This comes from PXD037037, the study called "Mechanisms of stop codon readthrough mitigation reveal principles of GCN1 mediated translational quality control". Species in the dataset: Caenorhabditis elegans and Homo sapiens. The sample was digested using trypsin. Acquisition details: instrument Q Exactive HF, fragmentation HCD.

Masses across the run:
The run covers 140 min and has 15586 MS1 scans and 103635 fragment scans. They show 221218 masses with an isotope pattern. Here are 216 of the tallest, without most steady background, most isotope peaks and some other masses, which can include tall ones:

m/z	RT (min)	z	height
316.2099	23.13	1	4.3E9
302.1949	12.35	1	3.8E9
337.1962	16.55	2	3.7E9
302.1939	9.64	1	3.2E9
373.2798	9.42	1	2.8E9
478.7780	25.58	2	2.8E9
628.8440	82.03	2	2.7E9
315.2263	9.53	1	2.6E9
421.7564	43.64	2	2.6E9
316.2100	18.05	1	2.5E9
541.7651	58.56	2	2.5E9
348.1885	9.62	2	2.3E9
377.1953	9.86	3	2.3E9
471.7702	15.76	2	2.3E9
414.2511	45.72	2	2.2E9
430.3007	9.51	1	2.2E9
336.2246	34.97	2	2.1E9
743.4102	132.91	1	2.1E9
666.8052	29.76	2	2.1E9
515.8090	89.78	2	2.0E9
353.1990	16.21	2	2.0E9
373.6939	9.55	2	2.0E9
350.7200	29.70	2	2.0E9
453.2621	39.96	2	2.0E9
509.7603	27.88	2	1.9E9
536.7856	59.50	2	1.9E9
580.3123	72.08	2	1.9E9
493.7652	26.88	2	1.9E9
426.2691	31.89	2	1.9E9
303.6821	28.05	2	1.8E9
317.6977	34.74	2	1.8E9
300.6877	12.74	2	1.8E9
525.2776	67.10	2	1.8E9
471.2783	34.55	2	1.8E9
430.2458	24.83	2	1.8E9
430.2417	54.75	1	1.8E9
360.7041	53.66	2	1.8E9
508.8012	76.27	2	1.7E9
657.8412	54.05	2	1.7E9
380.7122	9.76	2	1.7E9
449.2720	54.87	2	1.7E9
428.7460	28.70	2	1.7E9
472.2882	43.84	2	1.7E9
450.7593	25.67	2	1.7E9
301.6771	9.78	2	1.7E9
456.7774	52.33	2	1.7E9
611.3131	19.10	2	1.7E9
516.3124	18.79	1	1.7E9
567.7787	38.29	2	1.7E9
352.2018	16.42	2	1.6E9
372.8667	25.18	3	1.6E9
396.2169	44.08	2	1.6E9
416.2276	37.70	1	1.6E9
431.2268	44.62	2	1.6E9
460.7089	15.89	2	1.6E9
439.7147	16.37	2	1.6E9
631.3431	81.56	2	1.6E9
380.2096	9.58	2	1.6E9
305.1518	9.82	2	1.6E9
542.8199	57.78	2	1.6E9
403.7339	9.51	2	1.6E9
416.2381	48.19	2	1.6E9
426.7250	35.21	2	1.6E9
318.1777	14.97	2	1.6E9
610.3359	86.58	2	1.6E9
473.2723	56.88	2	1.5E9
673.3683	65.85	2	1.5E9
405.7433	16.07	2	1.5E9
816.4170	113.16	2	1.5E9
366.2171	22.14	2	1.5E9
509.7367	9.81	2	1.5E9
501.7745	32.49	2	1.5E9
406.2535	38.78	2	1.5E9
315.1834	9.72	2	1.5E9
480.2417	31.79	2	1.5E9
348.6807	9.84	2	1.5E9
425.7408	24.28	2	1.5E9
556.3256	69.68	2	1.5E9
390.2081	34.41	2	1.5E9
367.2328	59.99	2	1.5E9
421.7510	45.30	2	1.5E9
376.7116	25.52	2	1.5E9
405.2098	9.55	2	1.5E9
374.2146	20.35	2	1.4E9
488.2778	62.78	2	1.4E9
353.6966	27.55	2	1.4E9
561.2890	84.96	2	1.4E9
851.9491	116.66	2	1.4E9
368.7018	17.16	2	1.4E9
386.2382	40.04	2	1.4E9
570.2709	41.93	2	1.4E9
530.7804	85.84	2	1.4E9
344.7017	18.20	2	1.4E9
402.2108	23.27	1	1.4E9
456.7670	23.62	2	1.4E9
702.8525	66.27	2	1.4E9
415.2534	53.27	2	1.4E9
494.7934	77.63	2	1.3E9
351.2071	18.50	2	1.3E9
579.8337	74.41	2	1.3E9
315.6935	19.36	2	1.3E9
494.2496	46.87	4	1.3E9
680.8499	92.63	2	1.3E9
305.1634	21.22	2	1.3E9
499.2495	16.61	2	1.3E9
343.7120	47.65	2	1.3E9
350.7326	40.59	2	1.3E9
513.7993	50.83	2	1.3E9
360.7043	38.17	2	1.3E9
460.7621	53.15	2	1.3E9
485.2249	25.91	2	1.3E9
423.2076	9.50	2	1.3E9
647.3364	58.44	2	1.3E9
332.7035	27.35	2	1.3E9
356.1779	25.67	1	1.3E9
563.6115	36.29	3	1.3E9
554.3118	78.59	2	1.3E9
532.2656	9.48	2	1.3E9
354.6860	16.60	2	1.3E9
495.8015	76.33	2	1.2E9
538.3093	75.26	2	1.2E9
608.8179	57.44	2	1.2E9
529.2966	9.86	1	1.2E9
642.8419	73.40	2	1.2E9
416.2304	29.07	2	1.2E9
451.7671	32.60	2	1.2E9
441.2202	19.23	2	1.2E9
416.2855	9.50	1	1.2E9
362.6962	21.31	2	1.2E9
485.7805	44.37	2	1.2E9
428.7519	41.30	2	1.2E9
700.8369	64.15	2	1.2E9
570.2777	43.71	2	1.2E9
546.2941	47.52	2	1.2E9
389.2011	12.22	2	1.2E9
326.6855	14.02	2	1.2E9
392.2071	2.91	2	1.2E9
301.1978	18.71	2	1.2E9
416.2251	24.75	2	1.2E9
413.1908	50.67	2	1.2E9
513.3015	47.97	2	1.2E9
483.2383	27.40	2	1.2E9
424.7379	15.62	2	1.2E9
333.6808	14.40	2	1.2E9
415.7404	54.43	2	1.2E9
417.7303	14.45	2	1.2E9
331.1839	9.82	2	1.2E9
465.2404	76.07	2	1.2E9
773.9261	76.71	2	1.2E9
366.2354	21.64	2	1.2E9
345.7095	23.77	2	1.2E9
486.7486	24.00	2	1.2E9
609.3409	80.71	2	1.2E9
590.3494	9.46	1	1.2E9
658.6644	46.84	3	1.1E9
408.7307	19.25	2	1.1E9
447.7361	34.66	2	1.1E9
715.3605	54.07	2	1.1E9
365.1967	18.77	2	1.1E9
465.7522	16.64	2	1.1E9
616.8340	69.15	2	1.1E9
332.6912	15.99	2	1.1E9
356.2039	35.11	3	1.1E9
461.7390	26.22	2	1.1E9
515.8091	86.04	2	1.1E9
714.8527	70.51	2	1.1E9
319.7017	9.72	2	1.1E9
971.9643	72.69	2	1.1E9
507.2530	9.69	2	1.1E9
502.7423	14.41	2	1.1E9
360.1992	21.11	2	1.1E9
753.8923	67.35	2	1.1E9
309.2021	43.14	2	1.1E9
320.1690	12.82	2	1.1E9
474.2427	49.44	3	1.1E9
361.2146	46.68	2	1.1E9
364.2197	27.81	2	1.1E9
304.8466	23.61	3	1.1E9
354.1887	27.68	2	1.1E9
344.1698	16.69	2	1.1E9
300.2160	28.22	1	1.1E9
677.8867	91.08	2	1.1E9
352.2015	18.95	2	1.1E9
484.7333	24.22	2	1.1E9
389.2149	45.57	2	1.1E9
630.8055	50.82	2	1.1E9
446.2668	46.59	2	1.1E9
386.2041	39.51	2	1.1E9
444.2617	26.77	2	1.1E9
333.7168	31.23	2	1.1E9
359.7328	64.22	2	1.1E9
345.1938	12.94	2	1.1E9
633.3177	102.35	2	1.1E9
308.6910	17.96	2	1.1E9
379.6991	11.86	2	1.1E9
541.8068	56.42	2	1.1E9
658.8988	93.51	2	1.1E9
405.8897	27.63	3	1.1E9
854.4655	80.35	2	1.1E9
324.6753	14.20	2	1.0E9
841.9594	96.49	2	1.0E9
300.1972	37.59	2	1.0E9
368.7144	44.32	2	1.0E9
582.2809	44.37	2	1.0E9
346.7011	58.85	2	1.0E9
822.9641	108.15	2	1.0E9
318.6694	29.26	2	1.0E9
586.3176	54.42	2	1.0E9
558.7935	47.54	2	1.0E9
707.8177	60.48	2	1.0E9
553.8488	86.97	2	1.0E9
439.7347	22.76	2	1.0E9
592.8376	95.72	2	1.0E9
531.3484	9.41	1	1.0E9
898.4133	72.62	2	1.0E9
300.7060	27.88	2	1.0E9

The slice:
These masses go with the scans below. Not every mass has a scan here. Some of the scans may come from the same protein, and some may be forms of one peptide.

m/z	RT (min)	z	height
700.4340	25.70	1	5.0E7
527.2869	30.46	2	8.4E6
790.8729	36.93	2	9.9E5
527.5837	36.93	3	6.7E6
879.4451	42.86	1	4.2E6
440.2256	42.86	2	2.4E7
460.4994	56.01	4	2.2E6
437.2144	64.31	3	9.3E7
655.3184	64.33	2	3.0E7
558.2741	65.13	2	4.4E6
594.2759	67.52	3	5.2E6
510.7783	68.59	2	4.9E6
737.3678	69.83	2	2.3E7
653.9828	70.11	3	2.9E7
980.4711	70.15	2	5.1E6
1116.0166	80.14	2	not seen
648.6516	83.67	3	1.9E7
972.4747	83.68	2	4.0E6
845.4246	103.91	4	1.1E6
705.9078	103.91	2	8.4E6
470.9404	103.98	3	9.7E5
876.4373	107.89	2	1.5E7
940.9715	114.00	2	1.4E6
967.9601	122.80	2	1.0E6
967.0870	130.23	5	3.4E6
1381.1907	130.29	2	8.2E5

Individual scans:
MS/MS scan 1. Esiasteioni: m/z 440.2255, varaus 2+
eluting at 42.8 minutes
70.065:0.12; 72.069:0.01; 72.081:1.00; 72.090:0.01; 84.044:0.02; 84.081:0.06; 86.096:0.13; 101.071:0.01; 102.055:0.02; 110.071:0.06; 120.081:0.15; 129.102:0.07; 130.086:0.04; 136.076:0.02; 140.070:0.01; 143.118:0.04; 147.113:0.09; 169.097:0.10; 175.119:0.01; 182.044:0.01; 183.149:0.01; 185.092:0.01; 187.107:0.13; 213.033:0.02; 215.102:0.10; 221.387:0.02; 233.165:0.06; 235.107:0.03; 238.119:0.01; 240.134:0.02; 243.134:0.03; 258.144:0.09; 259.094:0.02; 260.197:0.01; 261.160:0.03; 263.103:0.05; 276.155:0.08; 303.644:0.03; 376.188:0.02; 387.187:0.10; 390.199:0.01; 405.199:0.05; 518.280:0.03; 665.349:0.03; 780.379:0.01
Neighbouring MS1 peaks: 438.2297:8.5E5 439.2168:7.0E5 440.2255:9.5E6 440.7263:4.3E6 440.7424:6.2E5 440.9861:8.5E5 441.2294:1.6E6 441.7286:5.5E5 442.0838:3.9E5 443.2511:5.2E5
Peptide: VDFIEEK
ID confidence: 99%
Alternative assignments: nothing close
Ion assignments: 72.08 is immonium V; 84.04 is immonium E-H2O; 84.08 is immonium K-NH3; 86.10 is immonium L/I; 102.06 is immonium E; 120.08 is immonium F; 129.10 is y1-H2O; 130.09 is y1-NH3; 147.11 is y1; 187.11 is a2; 215.10 is b2; 233.17 is int. FI-CO; 235.11 is int. DF-CO; 243.13 is int. IE; 258.14 is y2-H2O; 259.09 is int. EE; 261.16 is int. FI; 263.10 is int. DF; 276.16 is y2; 376.19 is int. DFI; 387.19 is y3-H2O; 390.20 is int. FIE; 405.20 is y3; 518.28 is y4; 665.35 is y5; 780.38 is y6

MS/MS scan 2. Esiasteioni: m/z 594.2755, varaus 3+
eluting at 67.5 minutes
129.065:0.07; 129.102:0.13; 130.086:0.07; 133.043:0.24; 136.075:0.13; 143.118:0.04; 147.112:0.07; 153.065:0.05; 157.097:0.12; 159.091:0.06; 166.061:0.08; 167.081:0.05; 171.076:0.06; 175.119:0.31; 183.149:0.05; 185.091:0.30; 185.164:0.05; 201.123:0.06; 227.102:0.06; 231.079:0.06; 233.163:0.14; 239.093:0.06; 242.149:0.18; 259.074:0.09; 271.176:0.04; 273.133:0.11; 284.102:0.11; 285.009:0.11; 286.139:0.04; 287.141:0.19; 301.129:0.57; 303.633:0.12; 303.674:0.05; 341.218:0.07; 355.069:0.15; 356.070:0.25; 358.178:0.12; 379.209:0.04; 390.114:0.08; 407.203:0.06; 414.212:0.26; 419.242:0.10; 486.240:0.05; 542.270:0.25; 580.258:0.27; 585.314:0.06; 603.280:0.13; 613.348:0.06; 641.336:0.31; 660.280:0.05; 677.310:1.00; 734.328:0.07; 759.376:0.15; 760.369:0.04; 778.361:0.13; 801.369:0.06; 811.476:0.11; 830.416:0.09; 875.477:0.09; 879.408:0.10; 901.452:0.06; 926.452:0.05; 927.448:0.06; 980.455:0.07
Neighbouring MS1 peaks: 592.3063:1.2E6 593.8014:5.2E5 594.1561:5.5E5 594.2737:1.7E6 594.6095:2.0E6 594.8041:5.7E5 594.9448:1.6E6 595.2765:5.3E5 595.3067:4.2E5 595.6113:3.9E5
Peptide: unassigned

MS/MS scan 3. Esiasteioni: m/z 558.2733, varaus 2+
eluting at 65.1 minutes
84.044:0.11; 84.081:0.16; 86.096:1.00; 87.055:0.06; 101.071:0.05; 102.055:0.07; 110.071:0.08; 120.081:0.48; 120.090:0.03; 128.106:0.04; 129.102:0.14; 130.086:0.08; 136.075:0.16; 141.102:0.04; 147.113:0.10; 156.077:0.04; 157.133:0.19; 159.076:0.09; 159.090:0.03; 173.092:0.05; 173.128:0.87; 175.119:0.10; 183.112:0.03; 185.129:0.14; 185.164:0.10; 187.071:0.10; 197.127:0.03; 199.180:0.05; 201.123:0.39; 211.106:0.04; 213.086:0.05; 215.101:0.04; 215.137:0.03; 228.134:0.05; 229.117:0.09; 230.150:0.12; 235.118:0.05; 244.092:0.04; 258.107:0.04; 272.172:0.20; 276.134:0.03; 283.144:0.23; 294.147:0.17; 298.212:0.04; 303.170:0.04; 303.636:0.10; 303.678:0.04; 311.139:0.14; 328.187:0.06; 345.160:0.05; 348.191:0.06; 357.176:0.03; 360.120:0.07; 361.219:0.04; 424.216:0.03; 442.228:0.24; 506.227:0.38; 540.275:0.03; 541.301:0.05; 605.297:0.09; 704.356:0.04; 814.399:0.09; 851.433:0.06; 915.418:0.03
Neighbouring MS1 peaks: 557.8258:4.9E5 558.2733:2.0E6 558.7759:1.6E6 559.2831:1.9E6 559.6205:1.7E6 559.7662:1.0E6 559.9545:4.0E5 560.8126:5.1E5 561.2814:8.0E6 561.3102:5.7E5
Peptide: SIFYVPDM(ox)K
ID confidence: 99%
Alternative assignments: nothing close
Ion assignments: 84.08 is immonium K-NH3; 86.10 is immonium L/I; 120.08 is immonium F; 129.10 is y1-H2O; 130.09 is y1-NH3; 136.08 is immonium Y; 147.11 is y1; 173.13 is a2; 183.11 is b2-H2O; 197.13 is int. VP; 201.12 is b2; 213.09 is int. PD; 230.15 is y2-CH4SO; 283.14 is int. FY-CO; 294.15 is y2; 311.14 is int. FY; 348.19 is b3; 360.12 is int. PDM(ox); 442.23 is y4-CH4SO; 506.23 is y4; 541.30 is y5-CH4SO; 605.30 is y5; 704.36 is y6-CH4SO; 851.43 is y7-CH4SO; 915.42 is y7

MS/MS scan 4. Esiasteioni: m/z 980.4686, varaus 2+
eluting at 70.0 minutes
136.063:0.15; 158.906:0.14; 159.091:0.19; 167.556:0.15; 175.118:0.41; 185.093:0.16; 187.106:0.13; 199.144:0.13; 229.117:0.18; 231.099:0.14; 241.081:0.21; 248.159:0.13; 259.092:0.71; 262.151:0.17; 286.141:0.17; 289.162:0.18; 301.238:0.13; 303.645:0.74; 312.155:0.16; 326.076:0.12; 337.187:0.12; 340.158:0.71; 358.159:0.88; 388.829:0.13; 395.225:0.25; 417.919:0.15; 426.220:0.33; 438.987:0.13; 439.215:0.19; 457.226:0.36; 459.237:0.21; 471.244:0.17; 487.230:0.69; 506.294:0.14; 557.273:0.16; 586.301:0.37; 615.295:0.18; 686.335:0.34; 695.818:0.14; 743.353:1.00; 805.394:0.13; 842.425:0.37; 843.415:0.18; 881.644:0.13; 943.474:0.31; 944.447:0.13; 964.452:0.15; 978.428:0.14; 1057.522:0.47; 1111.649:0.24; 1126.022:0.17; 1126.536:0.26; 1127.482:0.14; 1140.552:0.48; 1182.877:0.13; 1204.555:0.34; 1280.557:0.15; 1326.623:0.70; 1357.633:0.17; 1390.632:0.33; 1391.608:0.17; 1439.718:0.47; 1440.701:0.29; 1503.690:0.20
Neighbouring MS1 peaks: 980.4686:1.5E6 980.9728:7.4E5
Peptide: EEVVLWM(ox)NTVGPYHNR
ID confidence: 99%
Alternative assignments: nothing close
Ion assignments: 159.09 is immonium W; 175.12 is y1; 199.14 is int. VV; 229.12 is int. EV; 231.10 is a2; 241.08 is b2-H2O; 259.09 is b2; 289.16 is y2; 358.16 is b3; 426.22 is y3; 439.22 is b4-H2O; 457.23 is b4; 686.34 is y5; 695.82 is y11(2+); 743.35 is y6; 842.43 is y7; 943.47 is y8; 1057.52 is y9; 1140.55 is y10-CH4SO; 1204.56 is y10; 1326.62 is y11-CH4SO; 1390.63 is y11; 1439.72 is y12-CH4SO; 1503.69 is y12

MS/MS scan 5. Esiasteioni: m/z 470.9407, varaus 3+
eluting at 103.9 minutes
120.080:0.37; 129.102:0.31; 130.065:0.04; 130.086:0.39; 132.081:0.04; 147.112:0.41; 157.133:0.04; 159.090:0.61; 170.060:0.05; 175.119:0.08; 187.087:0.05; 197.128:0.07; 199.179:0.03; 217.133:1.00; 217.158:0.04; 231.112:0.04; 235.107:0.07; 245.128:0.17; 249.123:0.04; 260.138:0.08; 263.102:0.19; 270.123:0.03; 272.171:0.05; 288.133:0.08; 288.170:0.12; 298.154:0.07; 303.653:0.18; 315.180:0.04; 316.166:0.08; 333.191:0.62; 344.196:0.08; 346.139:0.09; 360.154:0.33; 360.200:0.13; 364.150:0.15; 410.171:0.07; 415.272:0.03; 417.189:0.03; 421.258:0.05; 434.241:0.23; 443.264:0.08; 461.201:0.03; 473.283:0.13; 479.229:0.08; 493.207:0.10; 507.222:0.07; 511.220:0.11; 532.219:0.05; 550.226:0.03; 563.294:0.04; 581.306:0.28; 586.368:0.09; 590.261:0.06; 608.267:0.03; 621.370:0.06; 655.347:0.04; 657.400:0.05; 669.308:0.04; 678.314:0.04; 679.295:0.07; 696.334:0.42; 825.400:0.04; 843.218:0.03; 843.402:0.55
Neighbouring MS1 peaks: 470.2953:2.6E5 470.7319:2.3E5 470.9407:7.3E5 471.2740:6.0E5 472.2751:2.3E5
Peptide: PVFVPDVALIANR
ID confidence: 90%
Alternative assignments: nothing close
Ion assignments: 120.08 is immonium F; 175.12 is y1; 197.13 is b2; 344.20 is b3; 360.20 is y3; 415.27 is a4; 443.26 is b4; 473.28 is y4; 586.37 is y5; 655.35 is b6; 657.40 is y6

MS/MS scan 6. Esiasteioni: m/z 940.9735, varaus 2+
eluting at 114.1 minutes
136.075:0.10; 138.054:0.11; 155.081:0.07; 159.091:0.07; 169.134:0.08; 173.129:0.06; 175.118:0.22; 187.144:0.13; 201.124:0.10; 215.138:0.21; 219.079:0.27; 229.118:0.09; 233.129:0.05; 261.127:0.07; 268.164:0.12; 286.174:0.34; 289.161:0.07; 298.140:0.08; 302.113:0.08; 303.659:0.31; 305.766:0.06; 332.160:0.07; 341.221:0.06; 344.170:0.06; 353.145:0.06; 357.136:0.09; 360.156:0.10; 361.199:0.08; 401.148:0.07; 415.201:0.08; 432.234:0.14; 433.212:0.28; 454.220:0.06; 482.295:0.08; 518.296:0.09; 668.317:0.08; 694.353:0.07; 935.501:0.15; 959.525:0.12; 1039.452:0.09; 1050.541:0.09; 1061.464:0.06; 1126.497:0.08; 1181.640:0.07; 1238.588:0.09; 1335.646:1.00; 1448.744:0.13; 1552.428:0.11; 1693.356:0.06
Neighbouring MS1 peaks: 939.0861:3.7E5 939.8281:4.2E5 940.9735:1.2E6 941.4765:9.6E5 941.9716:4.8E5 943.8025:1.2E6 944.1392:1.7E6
Peptide: TLAM(ox)LPGMDLQYVAWR
ID confidence: 99%
Alternative assignments: nothing close
Ion assignments: 136.08 is immonium Y; 155.08 is int. PG; 159.09 is immonium W; 175.12 is y1; 187.14 is a2; 201.12 is int. DL-CO; 215.14 is b2; 219.08 is int. AM(ox); 229.12 is int. DL; 233.13 is int. M(ox)L-CO; 261.13 is int. M(ox)L; 268.16 is b3-H2O; 286.17 is b3; 332.16 is int. LAM(ox); 344.17 is y2-NH3; 360.16 is int. MDL; 361.20 is y2; 401.15 is int. PGMD; 415.20 is b4-H2O; 432.23 is y3; 433.21 is b4; 482.30 is b5-CH4SO; 668.32 is y11(2+); 935.50 is y7; 1050.54 is y8; 1238.59 is y10; 1335.65 is y11; 1448.74 is y12

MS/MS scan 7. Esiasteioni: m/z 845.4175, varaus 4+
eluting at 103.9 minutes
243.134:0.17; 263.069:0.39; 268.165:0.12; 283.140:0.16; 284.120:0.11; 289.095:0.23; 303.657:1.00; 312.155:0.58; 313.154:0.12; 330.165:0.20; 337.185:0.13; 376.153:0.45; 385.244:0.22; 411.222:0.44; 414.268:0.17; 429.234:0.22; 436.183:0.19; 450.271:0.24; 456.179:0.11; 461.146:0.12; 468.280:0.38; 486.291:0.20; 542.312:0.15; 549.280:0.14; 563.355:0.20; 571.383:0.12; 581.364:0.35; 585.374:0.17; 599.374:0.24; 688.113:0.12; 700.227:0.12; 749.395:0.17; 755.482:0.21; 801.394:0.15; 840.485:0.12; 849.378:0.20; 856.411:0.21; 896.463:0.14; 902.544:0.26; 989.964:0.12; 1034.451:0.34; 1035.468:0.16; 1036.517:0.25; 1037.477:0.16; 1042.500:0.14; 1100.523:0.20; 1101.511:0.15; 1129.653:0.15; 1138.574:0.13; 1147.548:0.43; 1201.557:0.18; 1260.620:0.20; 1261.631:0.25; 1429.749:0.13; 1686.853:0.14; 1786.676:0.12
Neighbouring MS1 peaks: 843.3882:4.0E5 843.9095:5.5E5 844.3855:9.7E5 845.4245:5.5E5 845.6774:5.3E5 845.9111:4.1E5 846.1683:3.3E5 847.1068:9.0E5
Peptide: C(cam)QGDGVSYEETTIPRPSAYHNLFGLPLISR as its M+1 isotope
ID confidence: 55%
Alternative assignments: C(cam)QGDGVSYEETTIPRPSAYHN(deam)LFGLPLISR - 5%
Ion assignments (best match): 289.10 is b2; 461.15 is b4; 585.37 is y5; 755.48 is y7; 902.54 is y8; 1129.65 is y10

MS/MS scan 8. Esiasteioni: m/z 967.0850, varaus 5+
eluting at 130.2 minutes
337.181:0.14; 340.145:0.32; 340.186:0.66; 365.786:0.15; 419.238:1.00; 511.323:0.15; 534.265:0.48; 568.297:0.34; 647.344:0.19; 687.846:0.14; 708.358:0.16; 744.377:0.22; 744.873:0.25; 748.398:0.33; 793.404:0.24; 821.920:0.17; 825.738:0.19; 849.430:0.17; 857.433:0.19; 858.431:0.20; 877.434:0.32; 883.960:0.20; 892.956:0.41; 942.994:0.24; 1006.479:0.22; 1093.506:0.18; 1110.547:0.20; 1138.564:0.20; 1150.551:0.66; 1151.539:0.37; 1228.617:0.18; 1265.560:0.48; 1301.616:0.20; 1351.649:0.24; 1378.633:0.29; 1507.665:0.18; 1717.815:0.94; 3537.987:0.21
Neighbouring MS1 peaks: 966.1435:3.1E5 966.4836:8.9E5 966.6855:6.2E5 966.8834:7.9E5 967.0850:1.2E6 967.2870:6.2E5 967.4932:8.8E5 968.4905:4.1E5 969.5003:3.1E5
Peptide: none found

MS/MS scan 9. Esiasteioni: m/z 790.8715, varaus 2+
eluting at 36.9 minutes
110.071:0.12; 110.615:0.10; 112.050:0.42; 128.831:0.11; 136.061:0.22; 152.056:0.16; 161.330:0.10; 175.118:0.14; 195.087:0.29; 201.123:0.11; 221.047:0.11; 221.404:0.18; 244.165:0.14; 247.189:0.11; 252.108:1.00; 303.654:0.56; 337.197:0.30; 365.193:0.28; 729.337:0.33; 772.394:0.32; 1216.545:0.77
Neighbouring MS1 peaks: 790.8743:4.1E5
Peptide: GHGIPFQDGHSC(cam)LR
ID confidence: 90%
Alternative assignments: nothing close
Ion assignments: 110.07 is immonium H; 175.12 is y1; 195.09 is b2; 252.11 is b3; 337.20 is a4; 365.19 is b4; 729.34 is y6; 1216.55 is y10

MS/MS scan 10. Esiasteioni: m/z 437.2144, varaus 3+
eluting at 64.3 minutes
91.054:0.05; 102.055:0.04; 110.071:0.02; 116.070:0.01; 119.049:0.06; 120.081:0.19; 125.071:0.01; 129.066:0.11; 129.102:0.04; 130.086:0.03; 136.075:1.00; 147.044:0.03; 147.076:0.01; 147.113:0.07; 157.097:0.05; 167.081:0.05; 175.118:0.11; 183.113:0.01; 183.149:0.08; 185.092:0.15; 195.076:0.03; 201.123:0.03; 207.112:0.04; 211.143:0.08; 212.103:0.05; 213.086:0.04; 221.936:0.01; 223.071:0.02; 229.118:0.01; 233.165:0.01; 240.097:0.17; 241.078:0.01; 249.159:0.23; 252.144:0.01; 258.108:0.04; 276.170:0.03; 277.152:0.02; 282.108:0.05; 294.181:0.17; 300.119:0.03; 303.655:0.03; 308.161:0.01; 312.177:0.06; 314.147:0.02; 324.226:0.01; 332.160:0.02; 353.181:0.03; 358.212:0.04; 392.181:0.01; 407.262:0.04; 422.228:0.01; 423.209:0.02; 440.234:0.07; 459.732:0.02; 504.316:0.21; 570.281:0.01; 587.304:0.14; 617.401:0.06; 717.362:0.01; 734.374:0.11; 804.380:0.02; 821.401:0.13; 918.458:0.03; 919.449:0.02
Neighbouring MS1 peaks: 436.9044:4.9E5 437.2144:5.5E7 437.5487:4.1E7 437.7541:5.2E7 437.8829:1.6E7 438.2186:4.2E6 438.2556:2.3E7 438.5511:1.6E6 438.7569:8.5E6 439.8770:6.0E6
Peptide: YLDPSFFQHR
ID confidence: 99%
Alternative assignments: nothing close
Ion assignments: 110.07 is immonium H; 120.08 is immonium F; 136.08 is immonium Y; 157.10 is int. PS-CO; 167.08 is int. PS-H2O; 175.12 is y1; 185.09 is int. PS; 201.12 is int. LD-CO; 213.09 is int. DP; 229.12 is int. LD; 249.16 is a2; 277.15 is b2; 282.11 is int. DPS-H2O; 300.12 is int. DPS; 312.18 is y2; 314.15 is int. PSF-H2O; 332.16 is int. PSF; 392.18 is b3; 422.23 is y3-H2O; 423.21 is y3-NH3; 440.23 is y3; 459.73 is y7(2+); 570.28 is y4-NH3; 587.30 is y4; 734.37 is y5; 804.38 is y6-NH3; 821.40 is y6; 918.46 is y7

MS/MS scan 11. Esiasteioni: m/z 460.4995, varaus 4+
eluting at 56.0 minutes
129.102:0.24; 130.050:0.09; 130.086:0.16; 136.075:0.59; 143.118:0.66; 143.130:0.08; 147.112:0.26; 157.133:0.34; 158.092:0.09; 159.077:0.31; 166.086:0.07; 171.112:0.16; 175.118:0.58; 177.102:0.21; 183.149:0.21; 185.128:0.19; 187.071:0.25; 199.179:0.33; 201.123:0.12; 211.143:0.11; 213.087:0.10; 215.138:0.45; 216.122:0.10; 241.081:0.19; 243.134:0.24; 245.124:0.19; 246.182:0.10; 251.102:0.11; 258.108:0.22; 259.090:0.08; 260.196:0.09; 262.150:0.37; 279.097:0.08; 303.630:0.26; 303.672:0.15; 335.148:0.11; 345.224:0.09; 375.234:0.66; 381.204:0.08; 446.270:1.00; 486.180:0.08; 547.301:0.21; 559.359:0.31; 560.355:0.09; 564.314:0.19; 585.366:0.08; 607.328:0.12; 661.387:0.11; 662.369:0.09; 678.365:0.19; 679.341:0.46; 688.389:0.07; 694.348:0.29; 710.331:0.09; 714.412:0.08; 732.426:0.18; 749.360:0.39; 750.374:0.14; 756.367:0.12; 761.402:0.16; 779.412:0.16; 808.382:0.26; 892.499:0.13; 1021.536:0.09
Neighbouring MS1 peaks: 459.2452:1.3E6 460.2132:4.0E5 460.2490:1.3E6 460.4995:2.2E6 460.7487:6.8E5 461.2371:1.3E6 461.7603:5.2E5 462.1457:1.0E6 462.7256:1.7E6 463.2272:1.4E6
Peptide: LREHAATLEEELALSR as its M+1 isotope
ID confidence: 99%
Alternative assignments: nothing close
Ion assignments: 158.09 is y1-NH3; 175.12 is y1; 245.12 is y2-NH3; 262.15 is y2; 375.23 is y3; 381.20 is b7-H2O(2+); 446.27 is y4; 559.36 is y5; 607.33 is b5; 678.37 is b6; 688.39 is y6; 761.40 is b7-H2O; 779.41 is b7; 892.50 is b8; 1021.54 is b9

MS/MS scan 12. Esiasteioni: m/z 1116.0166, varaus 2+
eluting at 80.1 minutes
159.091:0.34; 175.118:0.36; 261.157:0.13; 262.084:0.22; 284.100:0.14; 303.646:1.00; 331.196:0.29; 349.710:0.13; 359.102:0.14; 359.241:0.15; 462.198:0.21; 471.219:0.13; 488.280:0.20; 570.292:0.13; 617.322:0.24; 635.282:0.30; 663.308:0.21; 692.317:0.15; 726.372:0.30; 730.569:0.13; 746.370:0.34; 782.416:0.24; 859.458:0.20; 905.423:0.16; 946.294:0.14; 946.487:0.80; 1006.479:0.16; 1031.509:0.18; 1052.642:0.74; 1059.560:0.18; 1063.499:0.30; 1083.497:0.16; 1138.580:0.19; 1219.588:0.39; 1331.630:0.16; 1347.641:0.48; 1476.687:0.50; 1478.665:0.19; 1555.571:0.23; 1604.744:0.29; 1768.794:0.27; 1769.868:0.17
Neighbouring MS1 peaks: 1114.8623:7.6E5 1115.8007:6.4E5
Peptide: LSNM(ox)YQEQC(cam)ISLEEELAR as its M+2 isotope
ID confidence: 99%
Alternative assignments: nothing close
Ion assignments: 175.12 is y1; 359.24 is y3; 462.20 is b4; 488.28 is y4; 617.32 is y5; 746.37 is y6; 859.46 is y7; 946.49 is y8; 1059.56 is y9; 1219.59 is y10; 1347.64 is y11; 1476.69 is y12; 1604.74 is y13

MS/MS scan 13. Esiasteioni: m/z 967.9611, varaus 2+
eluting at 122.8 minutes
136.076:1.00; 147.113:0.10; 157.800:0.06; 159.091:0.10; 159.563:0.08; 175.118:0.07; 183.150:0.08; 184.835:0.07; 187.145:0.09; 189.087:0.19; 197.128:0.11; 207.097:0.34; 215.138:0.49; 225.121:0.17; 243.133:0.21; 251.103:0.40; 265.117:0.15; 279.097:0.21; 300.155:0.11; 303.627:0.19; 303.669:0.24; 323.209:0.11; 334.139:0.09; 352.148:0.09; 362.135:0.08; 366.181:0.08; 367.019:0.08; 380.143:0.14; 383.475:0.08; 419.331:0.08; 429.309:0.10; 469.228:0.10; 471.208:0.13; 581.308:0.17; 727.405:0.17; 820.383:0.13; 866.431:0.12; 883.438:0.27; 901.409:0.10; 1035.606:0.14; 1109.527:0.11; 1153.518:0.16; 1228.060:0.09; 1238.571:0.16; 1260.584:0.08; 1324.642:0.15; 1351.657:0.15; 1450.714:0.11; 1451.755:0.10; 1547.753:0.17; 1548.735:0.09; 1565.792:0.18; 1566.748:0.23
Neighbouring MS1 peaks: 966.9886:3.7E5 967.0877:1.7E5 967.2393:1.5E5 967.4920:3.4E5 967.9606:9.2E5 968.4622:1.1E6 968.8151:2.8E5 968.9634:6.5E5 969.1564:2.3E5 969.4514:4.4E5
Peptide: EIGLWFHPEELVDYTS
ID confidence: 99%
Alternative assignments: nothing close
Ion assignments: 136.08 is immonium Y; 159.09 is immonium W; 189.09 is y2-H2O; 207.10 is y2; 215.14 is a2; 225.12 is b2-H2O; 243.13 is b2; 251.10 is int. DY-CO; 265.12 is int. YT; 279.10 is int. DY; 300.16 is b3; 352.15 is y3-H2O; 380.14 is int. DYT; 469.23 is int. PEEL; 471.21 is int. WFH; 581.31 is b5-H2O; 883.44 is b7; 1109.53 is b9; 1238.57 is b10; 1351.66 is b11; 1450.71 is b12; 1547.75 is b13-H2O; 1565.79 is b13

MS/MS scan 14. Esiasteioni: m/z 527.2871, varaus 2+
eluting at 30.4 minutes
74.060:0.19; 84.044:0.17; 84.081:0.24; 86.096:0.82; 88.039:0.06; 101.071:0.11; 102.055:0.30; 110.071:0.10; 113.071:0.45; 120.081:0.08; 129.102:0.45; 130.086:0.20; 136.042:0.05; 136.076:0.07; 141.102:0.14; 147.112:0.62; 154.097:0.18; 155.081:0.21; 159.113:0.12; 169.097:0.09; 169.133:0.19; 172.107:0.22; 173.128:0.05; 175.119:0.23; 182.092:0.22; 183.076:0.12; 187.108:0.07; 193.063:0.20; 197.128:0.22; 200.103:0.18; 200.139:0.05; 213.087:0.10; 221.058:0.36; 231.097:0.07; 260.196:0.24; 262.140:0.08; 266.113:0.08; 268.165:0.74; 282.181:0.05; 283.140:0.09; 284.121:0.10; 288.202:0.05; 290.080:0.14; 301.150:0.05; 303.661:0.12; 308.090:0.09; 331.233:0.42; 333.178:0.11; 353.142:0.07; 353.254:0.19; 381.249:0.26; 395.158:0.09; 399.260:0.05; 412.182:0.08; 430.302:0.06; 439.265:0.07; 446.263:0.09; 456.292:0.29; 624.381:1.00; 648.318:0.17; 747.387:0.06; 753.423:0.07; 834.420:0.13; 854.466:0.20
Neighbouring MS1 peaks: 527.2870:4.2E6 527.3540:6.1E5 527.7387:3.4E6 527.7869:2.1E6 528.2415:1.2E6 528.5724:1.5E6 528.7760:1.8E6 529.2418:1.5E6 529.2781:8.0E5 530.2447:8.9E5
Peptide: QATEPAPALR
ID confidence: 99%
Alternative assignments: nothing close
Ion assignments: 74.06 is immonium T; 84.04 is immonium E-H2O; 86.10 is immonium L/I; 101.07 is a1; 102.06 is immonium E; 172.11 is a2; 175.12 is y1; 182.09 is b2-H2O; 183.08 is b2-NH3; 200.10 is b2; 282.18 is int. PAL; 283.14 is b3-H2O; 284.12 is b3-NH3; 288.20 is y2; 301.15 is b3; 412.18 is b4-H2O; 439.27 is y4-NH3; 456.29 is y4; 624.38 is y6; 753.42 is y7; 854.47 is y8

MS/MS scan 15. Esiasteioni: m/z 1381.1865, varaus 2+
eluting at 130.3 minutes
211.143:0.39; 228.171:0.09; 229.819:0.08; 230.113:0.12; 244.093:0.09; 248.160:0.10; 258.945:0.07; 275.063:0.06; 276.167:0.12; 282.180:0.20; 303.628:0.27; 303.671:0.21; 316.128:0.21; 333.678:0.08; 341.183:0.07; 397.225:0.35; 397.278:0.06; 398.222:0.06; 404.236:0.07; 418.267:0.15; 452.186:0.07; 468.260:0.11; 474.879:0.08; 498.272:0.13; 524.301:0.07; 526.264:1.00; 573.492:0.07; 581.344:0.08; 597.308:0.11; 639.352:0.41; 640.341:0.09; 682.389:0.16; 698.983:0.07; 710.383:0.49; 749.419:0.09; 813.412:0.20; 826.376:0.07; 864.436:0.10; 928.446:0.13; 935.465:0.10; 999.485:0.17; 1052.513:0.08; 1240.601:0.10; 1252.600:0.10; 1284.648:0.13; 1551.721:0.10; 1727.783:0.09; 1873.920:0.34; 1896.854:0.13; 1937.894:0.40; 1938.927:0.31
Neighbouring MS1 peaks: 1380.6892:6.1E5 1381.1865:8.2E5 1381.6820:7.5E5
Peptide: AIPLWELPDQEEVQLADTM(ox)FGLTK as its M+1 isotope
ID confidence: 90%
Alternative assignments: nothing close
Ion assignments: 248.16 is y2; 282.18 is b3; 397.23 is int. PLW; 418.27 is y4; 526.26 is int. PLWE; 581.34 is b5; 639.35 is int. PLWEL; 682.39 is a6; 710.38 is b6; 749.42 is y7-CH4SO; 813.41 is y7; 864.44 is y8-CH4SO; 928.45 is y8; 999.49 is y9; 1240.60 is y11; 1873.92 is y17-CH4SO; 1937.89 is y17

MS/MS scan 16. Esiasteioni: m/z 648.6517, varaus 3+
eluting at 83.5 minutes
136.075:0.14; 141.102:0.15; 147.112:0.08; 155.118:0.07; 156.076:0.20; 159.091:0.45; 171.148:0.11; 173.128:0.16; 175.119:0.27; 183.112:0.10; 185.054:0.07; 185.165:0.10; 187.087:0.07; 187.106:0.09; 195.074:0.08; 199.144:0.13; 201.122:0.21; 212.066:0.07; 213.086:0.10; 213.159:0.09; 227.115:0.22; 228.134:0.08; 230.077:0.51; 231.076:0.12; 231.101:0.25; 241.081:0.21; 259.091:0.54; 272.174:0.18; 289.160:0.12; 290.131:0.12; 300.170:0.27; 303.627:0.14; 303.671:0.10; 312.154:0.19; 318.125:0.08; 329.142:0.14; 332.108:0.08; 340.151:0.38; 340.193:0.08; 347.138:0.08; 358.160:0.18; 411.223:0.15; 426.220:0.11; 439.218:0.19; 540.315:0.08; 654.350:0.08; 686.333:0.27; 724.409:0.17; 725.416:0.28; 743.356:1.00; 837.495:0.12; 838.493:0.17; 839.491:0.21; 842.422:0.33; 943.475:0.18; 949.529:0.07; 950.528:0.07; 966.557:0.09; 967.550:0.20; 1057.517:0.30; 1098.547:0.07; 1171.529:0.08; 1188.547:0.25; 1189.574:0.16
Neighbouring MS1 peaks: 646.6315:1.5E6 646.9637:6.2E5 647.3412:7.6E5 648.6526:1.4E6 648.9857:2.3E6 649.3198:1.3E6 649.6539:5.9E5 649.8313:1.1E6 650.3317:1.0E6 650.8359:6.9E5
Against scan 4, the neutral mass is about 15.99 Da lighter. The peaks in common include scan 4's y1, y2, y3, y5, y6, y7, y8 and y9. Moved by the same mass: that scan's y10 to 1188.55.
Peptide: EEVVLWMNTVGPYHNR
ID confidence: 99%
Alternative assignments: nothing close
Ion assignments: 136.08 is immonium Y; 159.09 is immonium W; 171.15 is int. VV-CO; 173.13 is int. TV-CO; 175.12 is y1; 183.11 is int. TV-H2O; 185.17 is int. VL-CO; 199.14 is int. VV; 201.12 is int. TV; 213.16 is int. VL; 231.10 is a2; 241.08 is b2-H2O; 259.09 is b2; 272.17 is int. LW-CO; 289.16 is y2; 290.13 is int. WM-CO; 300.17 is int. LW; 318.13 is int. WM; 340.15 is b3-H2O; 347.14 is int. MNT; 358.16 is b3; 426.22 is y3; 439.22 is b4-H2O; 686.33 is y5; 743.36 is y6; 842.42 is y7; 943.48 is y8; 1057.52 is y9; 1171.53 is y10-NH3; 1188.55 is y10

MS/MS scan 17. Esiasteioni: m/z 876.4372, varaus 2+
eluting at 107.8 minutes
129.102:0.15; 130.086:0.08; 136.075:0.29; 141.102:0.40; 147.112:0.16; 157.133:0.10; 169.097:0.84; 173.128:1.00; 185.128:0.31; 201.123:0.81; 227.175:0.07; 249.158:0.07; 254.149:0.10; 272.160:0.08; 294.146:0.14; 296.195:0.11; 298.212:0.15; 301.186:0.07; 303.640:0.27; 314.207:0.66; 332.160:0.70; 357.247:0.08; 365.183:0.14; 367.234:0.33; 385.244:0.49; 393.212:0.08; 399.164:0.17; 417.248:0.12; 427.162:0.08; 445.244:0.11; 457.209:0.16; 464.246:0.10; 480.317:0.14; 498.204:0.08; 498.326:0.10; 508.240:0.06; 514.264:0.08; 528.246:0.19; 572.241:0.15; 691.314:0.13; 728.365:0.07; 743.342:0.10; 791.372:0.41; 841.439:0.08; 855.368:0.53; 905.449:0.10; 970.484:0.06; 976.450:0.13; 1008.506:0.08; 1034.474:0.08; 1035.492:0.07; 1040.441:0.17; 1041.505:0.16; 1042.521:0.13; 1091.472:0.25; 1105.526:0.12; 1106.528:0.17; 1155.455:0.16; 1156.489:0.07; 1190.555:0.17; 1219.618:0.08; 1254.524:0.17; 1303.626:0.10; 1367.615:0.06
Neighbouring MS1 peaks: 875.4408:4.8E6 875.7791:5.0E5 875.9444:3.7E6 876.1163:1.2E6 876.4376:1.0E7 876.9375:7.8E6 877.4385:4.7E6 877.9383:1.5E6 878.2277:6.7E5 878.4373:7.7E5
Peptide: SILALVDGQPWDM(ox)YK
ID confidence: 99%
Alternative assignments: nothing close
Ion assignments: 129.10 is y1-H2O; 130.09 is y1-NH3; 136.08 is immonium Y; 147.11 is y1; 157.13 is int. LA-CO; 173.13 is a2; 185.13 is int. LA; 201.12 is b2; 227.18 is int. IL; 296.20 is b3-H2O; 298.21 is int. ILA; 314.21 is b3; 357.25 is a4; 367.23 is b4-H2O; 385.24 is b4; 393.21 is y3-CH4SO; 399.16 is int. PWD; 457.21 is y3; 480.32 is b5-H2O; 498.33 is b5; 508.24 is y4-CH4SO; 572.24 is y4; 791.37 is y6-CH4SO; 855.37 is y6; 976.45 is y8-CH4SO; 1040.44 is y8; 1091.47 is y9-CH4SO; 1155.46 is y9; 1254.52 is y10; 1303.63 is y11-CH4SO; 1367.62 is y11

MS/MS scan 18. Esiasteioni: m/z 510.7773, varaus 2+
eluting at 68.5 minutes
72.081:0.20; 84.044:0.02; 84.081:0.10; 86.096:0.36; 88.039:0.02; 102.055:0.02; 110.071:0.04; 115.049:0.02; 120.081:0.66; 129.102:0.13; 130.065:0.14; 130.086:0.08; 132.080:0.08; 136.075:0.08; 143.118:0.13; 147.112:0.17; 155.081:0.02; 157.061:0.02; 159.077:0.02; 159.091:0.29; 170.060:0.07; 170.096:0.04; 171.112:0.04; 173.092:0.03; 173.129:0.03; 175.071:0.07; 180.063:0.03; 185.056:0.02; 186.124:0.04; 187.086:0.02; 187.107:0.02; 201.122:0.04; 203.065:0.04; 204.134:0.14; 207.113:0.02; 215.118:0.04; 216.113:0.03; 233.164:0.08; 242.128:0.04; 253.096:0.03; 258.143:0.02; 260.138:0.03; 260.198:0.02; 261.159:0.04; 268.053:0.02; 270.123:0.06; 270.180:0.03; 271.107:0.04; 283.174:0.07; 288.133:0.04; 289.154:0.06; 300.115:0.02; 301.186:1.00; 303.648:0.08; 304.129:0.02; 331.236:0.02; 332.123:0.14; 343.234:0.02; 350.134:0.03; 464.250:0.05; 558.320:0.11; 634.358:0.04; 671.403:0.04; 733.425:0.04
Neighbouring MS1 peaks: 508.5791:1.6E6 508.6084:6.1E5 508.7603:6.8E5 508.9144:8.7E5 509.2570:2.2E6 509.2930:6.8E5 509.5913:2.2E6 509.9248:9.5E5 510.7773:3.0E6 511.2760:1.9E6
Peptide: WTVGLYPGK
ID confidence: 99%
Alternative assignments: nothing close
Ion assignments: 72.08 is immonium V; 84.08 is immonium K-NH3; 86.10 is immonium L/I; 129.10 is y1-H2O; 130.09 is y1-NH3; 136.08 is immonium Y; 143.12 is int. GL-CO; 147.11 is y1; 155.08 is int. PG; 159.09 is immonium W; 171.11 is int. GL; 173.13 is int. TV-CO; 186.12 is y2-H2O; 187.11 is y2-NH3; 201.12 is int. TV; 204.13 is y2; 258.14 is int. TVG; 260.14 is a2; 270.12 is b2-H2O; 270.18 is int. VGL; 283.17 is y3-H2O; 288.13 is b2; 301.19 is y3; 464.25 is y4; 634.36 is y6; 733.43 is y7

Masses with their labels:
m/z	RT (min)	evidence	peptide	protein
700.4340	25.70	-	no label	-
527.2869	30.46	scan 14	QATEPAPALR	POMGNT2
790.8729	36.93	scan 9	GHGIPFQDGHSC(cam)LR	TWNK
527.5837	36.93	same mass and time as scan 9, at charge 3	GHGIPFQDGHSC(cam)LR	TWNK
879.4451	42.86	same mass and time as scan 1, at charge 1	VDFIEEK	MRPL39
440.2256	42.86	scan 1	VDFIEEK	MRPL39
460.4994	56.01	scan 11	LREHAATLEEELALSR as its M+1 isotope	POMGNT2
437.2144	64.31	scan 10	YLDPSFFQHR	TM9SF3
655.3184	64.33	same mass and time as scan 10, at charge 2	YLDPSFFQHR	TM9SF3
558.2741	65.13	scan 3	SIFYVPDM(ox)K	TRAP1
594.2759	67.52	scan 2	no label	-
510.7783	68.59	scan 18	WTVGLYPGK	POMGNT2
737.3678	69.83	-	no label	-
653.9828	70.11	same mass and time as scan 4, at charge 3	EEVVLWM(ox)NTVGPYHNR	TM9SF3
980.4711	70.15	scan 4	EEVVLWM(ox)NTVGPYHNR	TM9SF3
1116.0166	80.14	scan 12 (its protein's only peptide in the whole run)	LSNM(ox)YQEQC(cam)ISLEEELAR as its M+2 isotope	CCDC77 (rests on one peptide)
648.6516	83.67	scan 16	EEVVLWMNTVGPYHNR	TM9SF3
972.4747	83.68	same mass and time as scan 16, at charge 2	EEVVLWMNTVGPYHNR	TM9SF3
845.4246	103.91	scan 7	C(cam)QGDGVSYEETTIPRPSAYHNLFGLPLISR as its M+1 isotope (uncertain)	TWNK, if the peptide is right
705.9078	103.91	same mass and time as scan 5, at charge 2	PVFVPDVALIANR	POMGNT2
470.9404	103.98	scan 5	PVFVPDVALIANR	POMGNT2
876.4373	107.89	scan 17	SILALVDGQPWDM(ox)YK	MRPL39
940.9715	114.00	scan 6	TLAM(ox)LPGMDLQYVAWR	POMGNT2
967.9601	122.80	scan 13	EIGLWFHPEELVDYTS	NME1
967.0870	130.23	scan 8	no label	-
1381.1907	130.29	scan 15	AIPLWELPDQEEVQLADTM(ox)FGLTK as its M+1 isotope	TWNK

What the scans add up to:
- Scans 1 and 17: 2 peptides of Large ribosomal subunit protein mL39 (MRPL39, Q9NYK5, Homo sapiens). These scans cover residues 103-117 and 237-243 of its 338 residues.
- Scans 4, 10 and 16: 2 peptides of Transmembrane 9 superfamily member 3 (TM9SF3, Q9HD45, Homo sapiens). These scans cover residues 39-54 and 211-220 of its 589 residues.
- Scans 5, 6, 11, 14 and 18: 5 peptides of Protein O-linked-mannose beta-1,4-N-acetylglucosaminyltransferase 2 (POMGNT2, Q8NAT1, Homo sapiens). These scans cover residues 25-50, 146-158, 379-394 and 476-484 of its 580 residues.
- Scans 9 and 15: 2 peptides of Twinkle mtDNA helicase (TWNK, Q96RR1, Homo sapiens). These scans cover residues 66-79 and 161-184 of its 684 residues. Scan 7 may belong here too.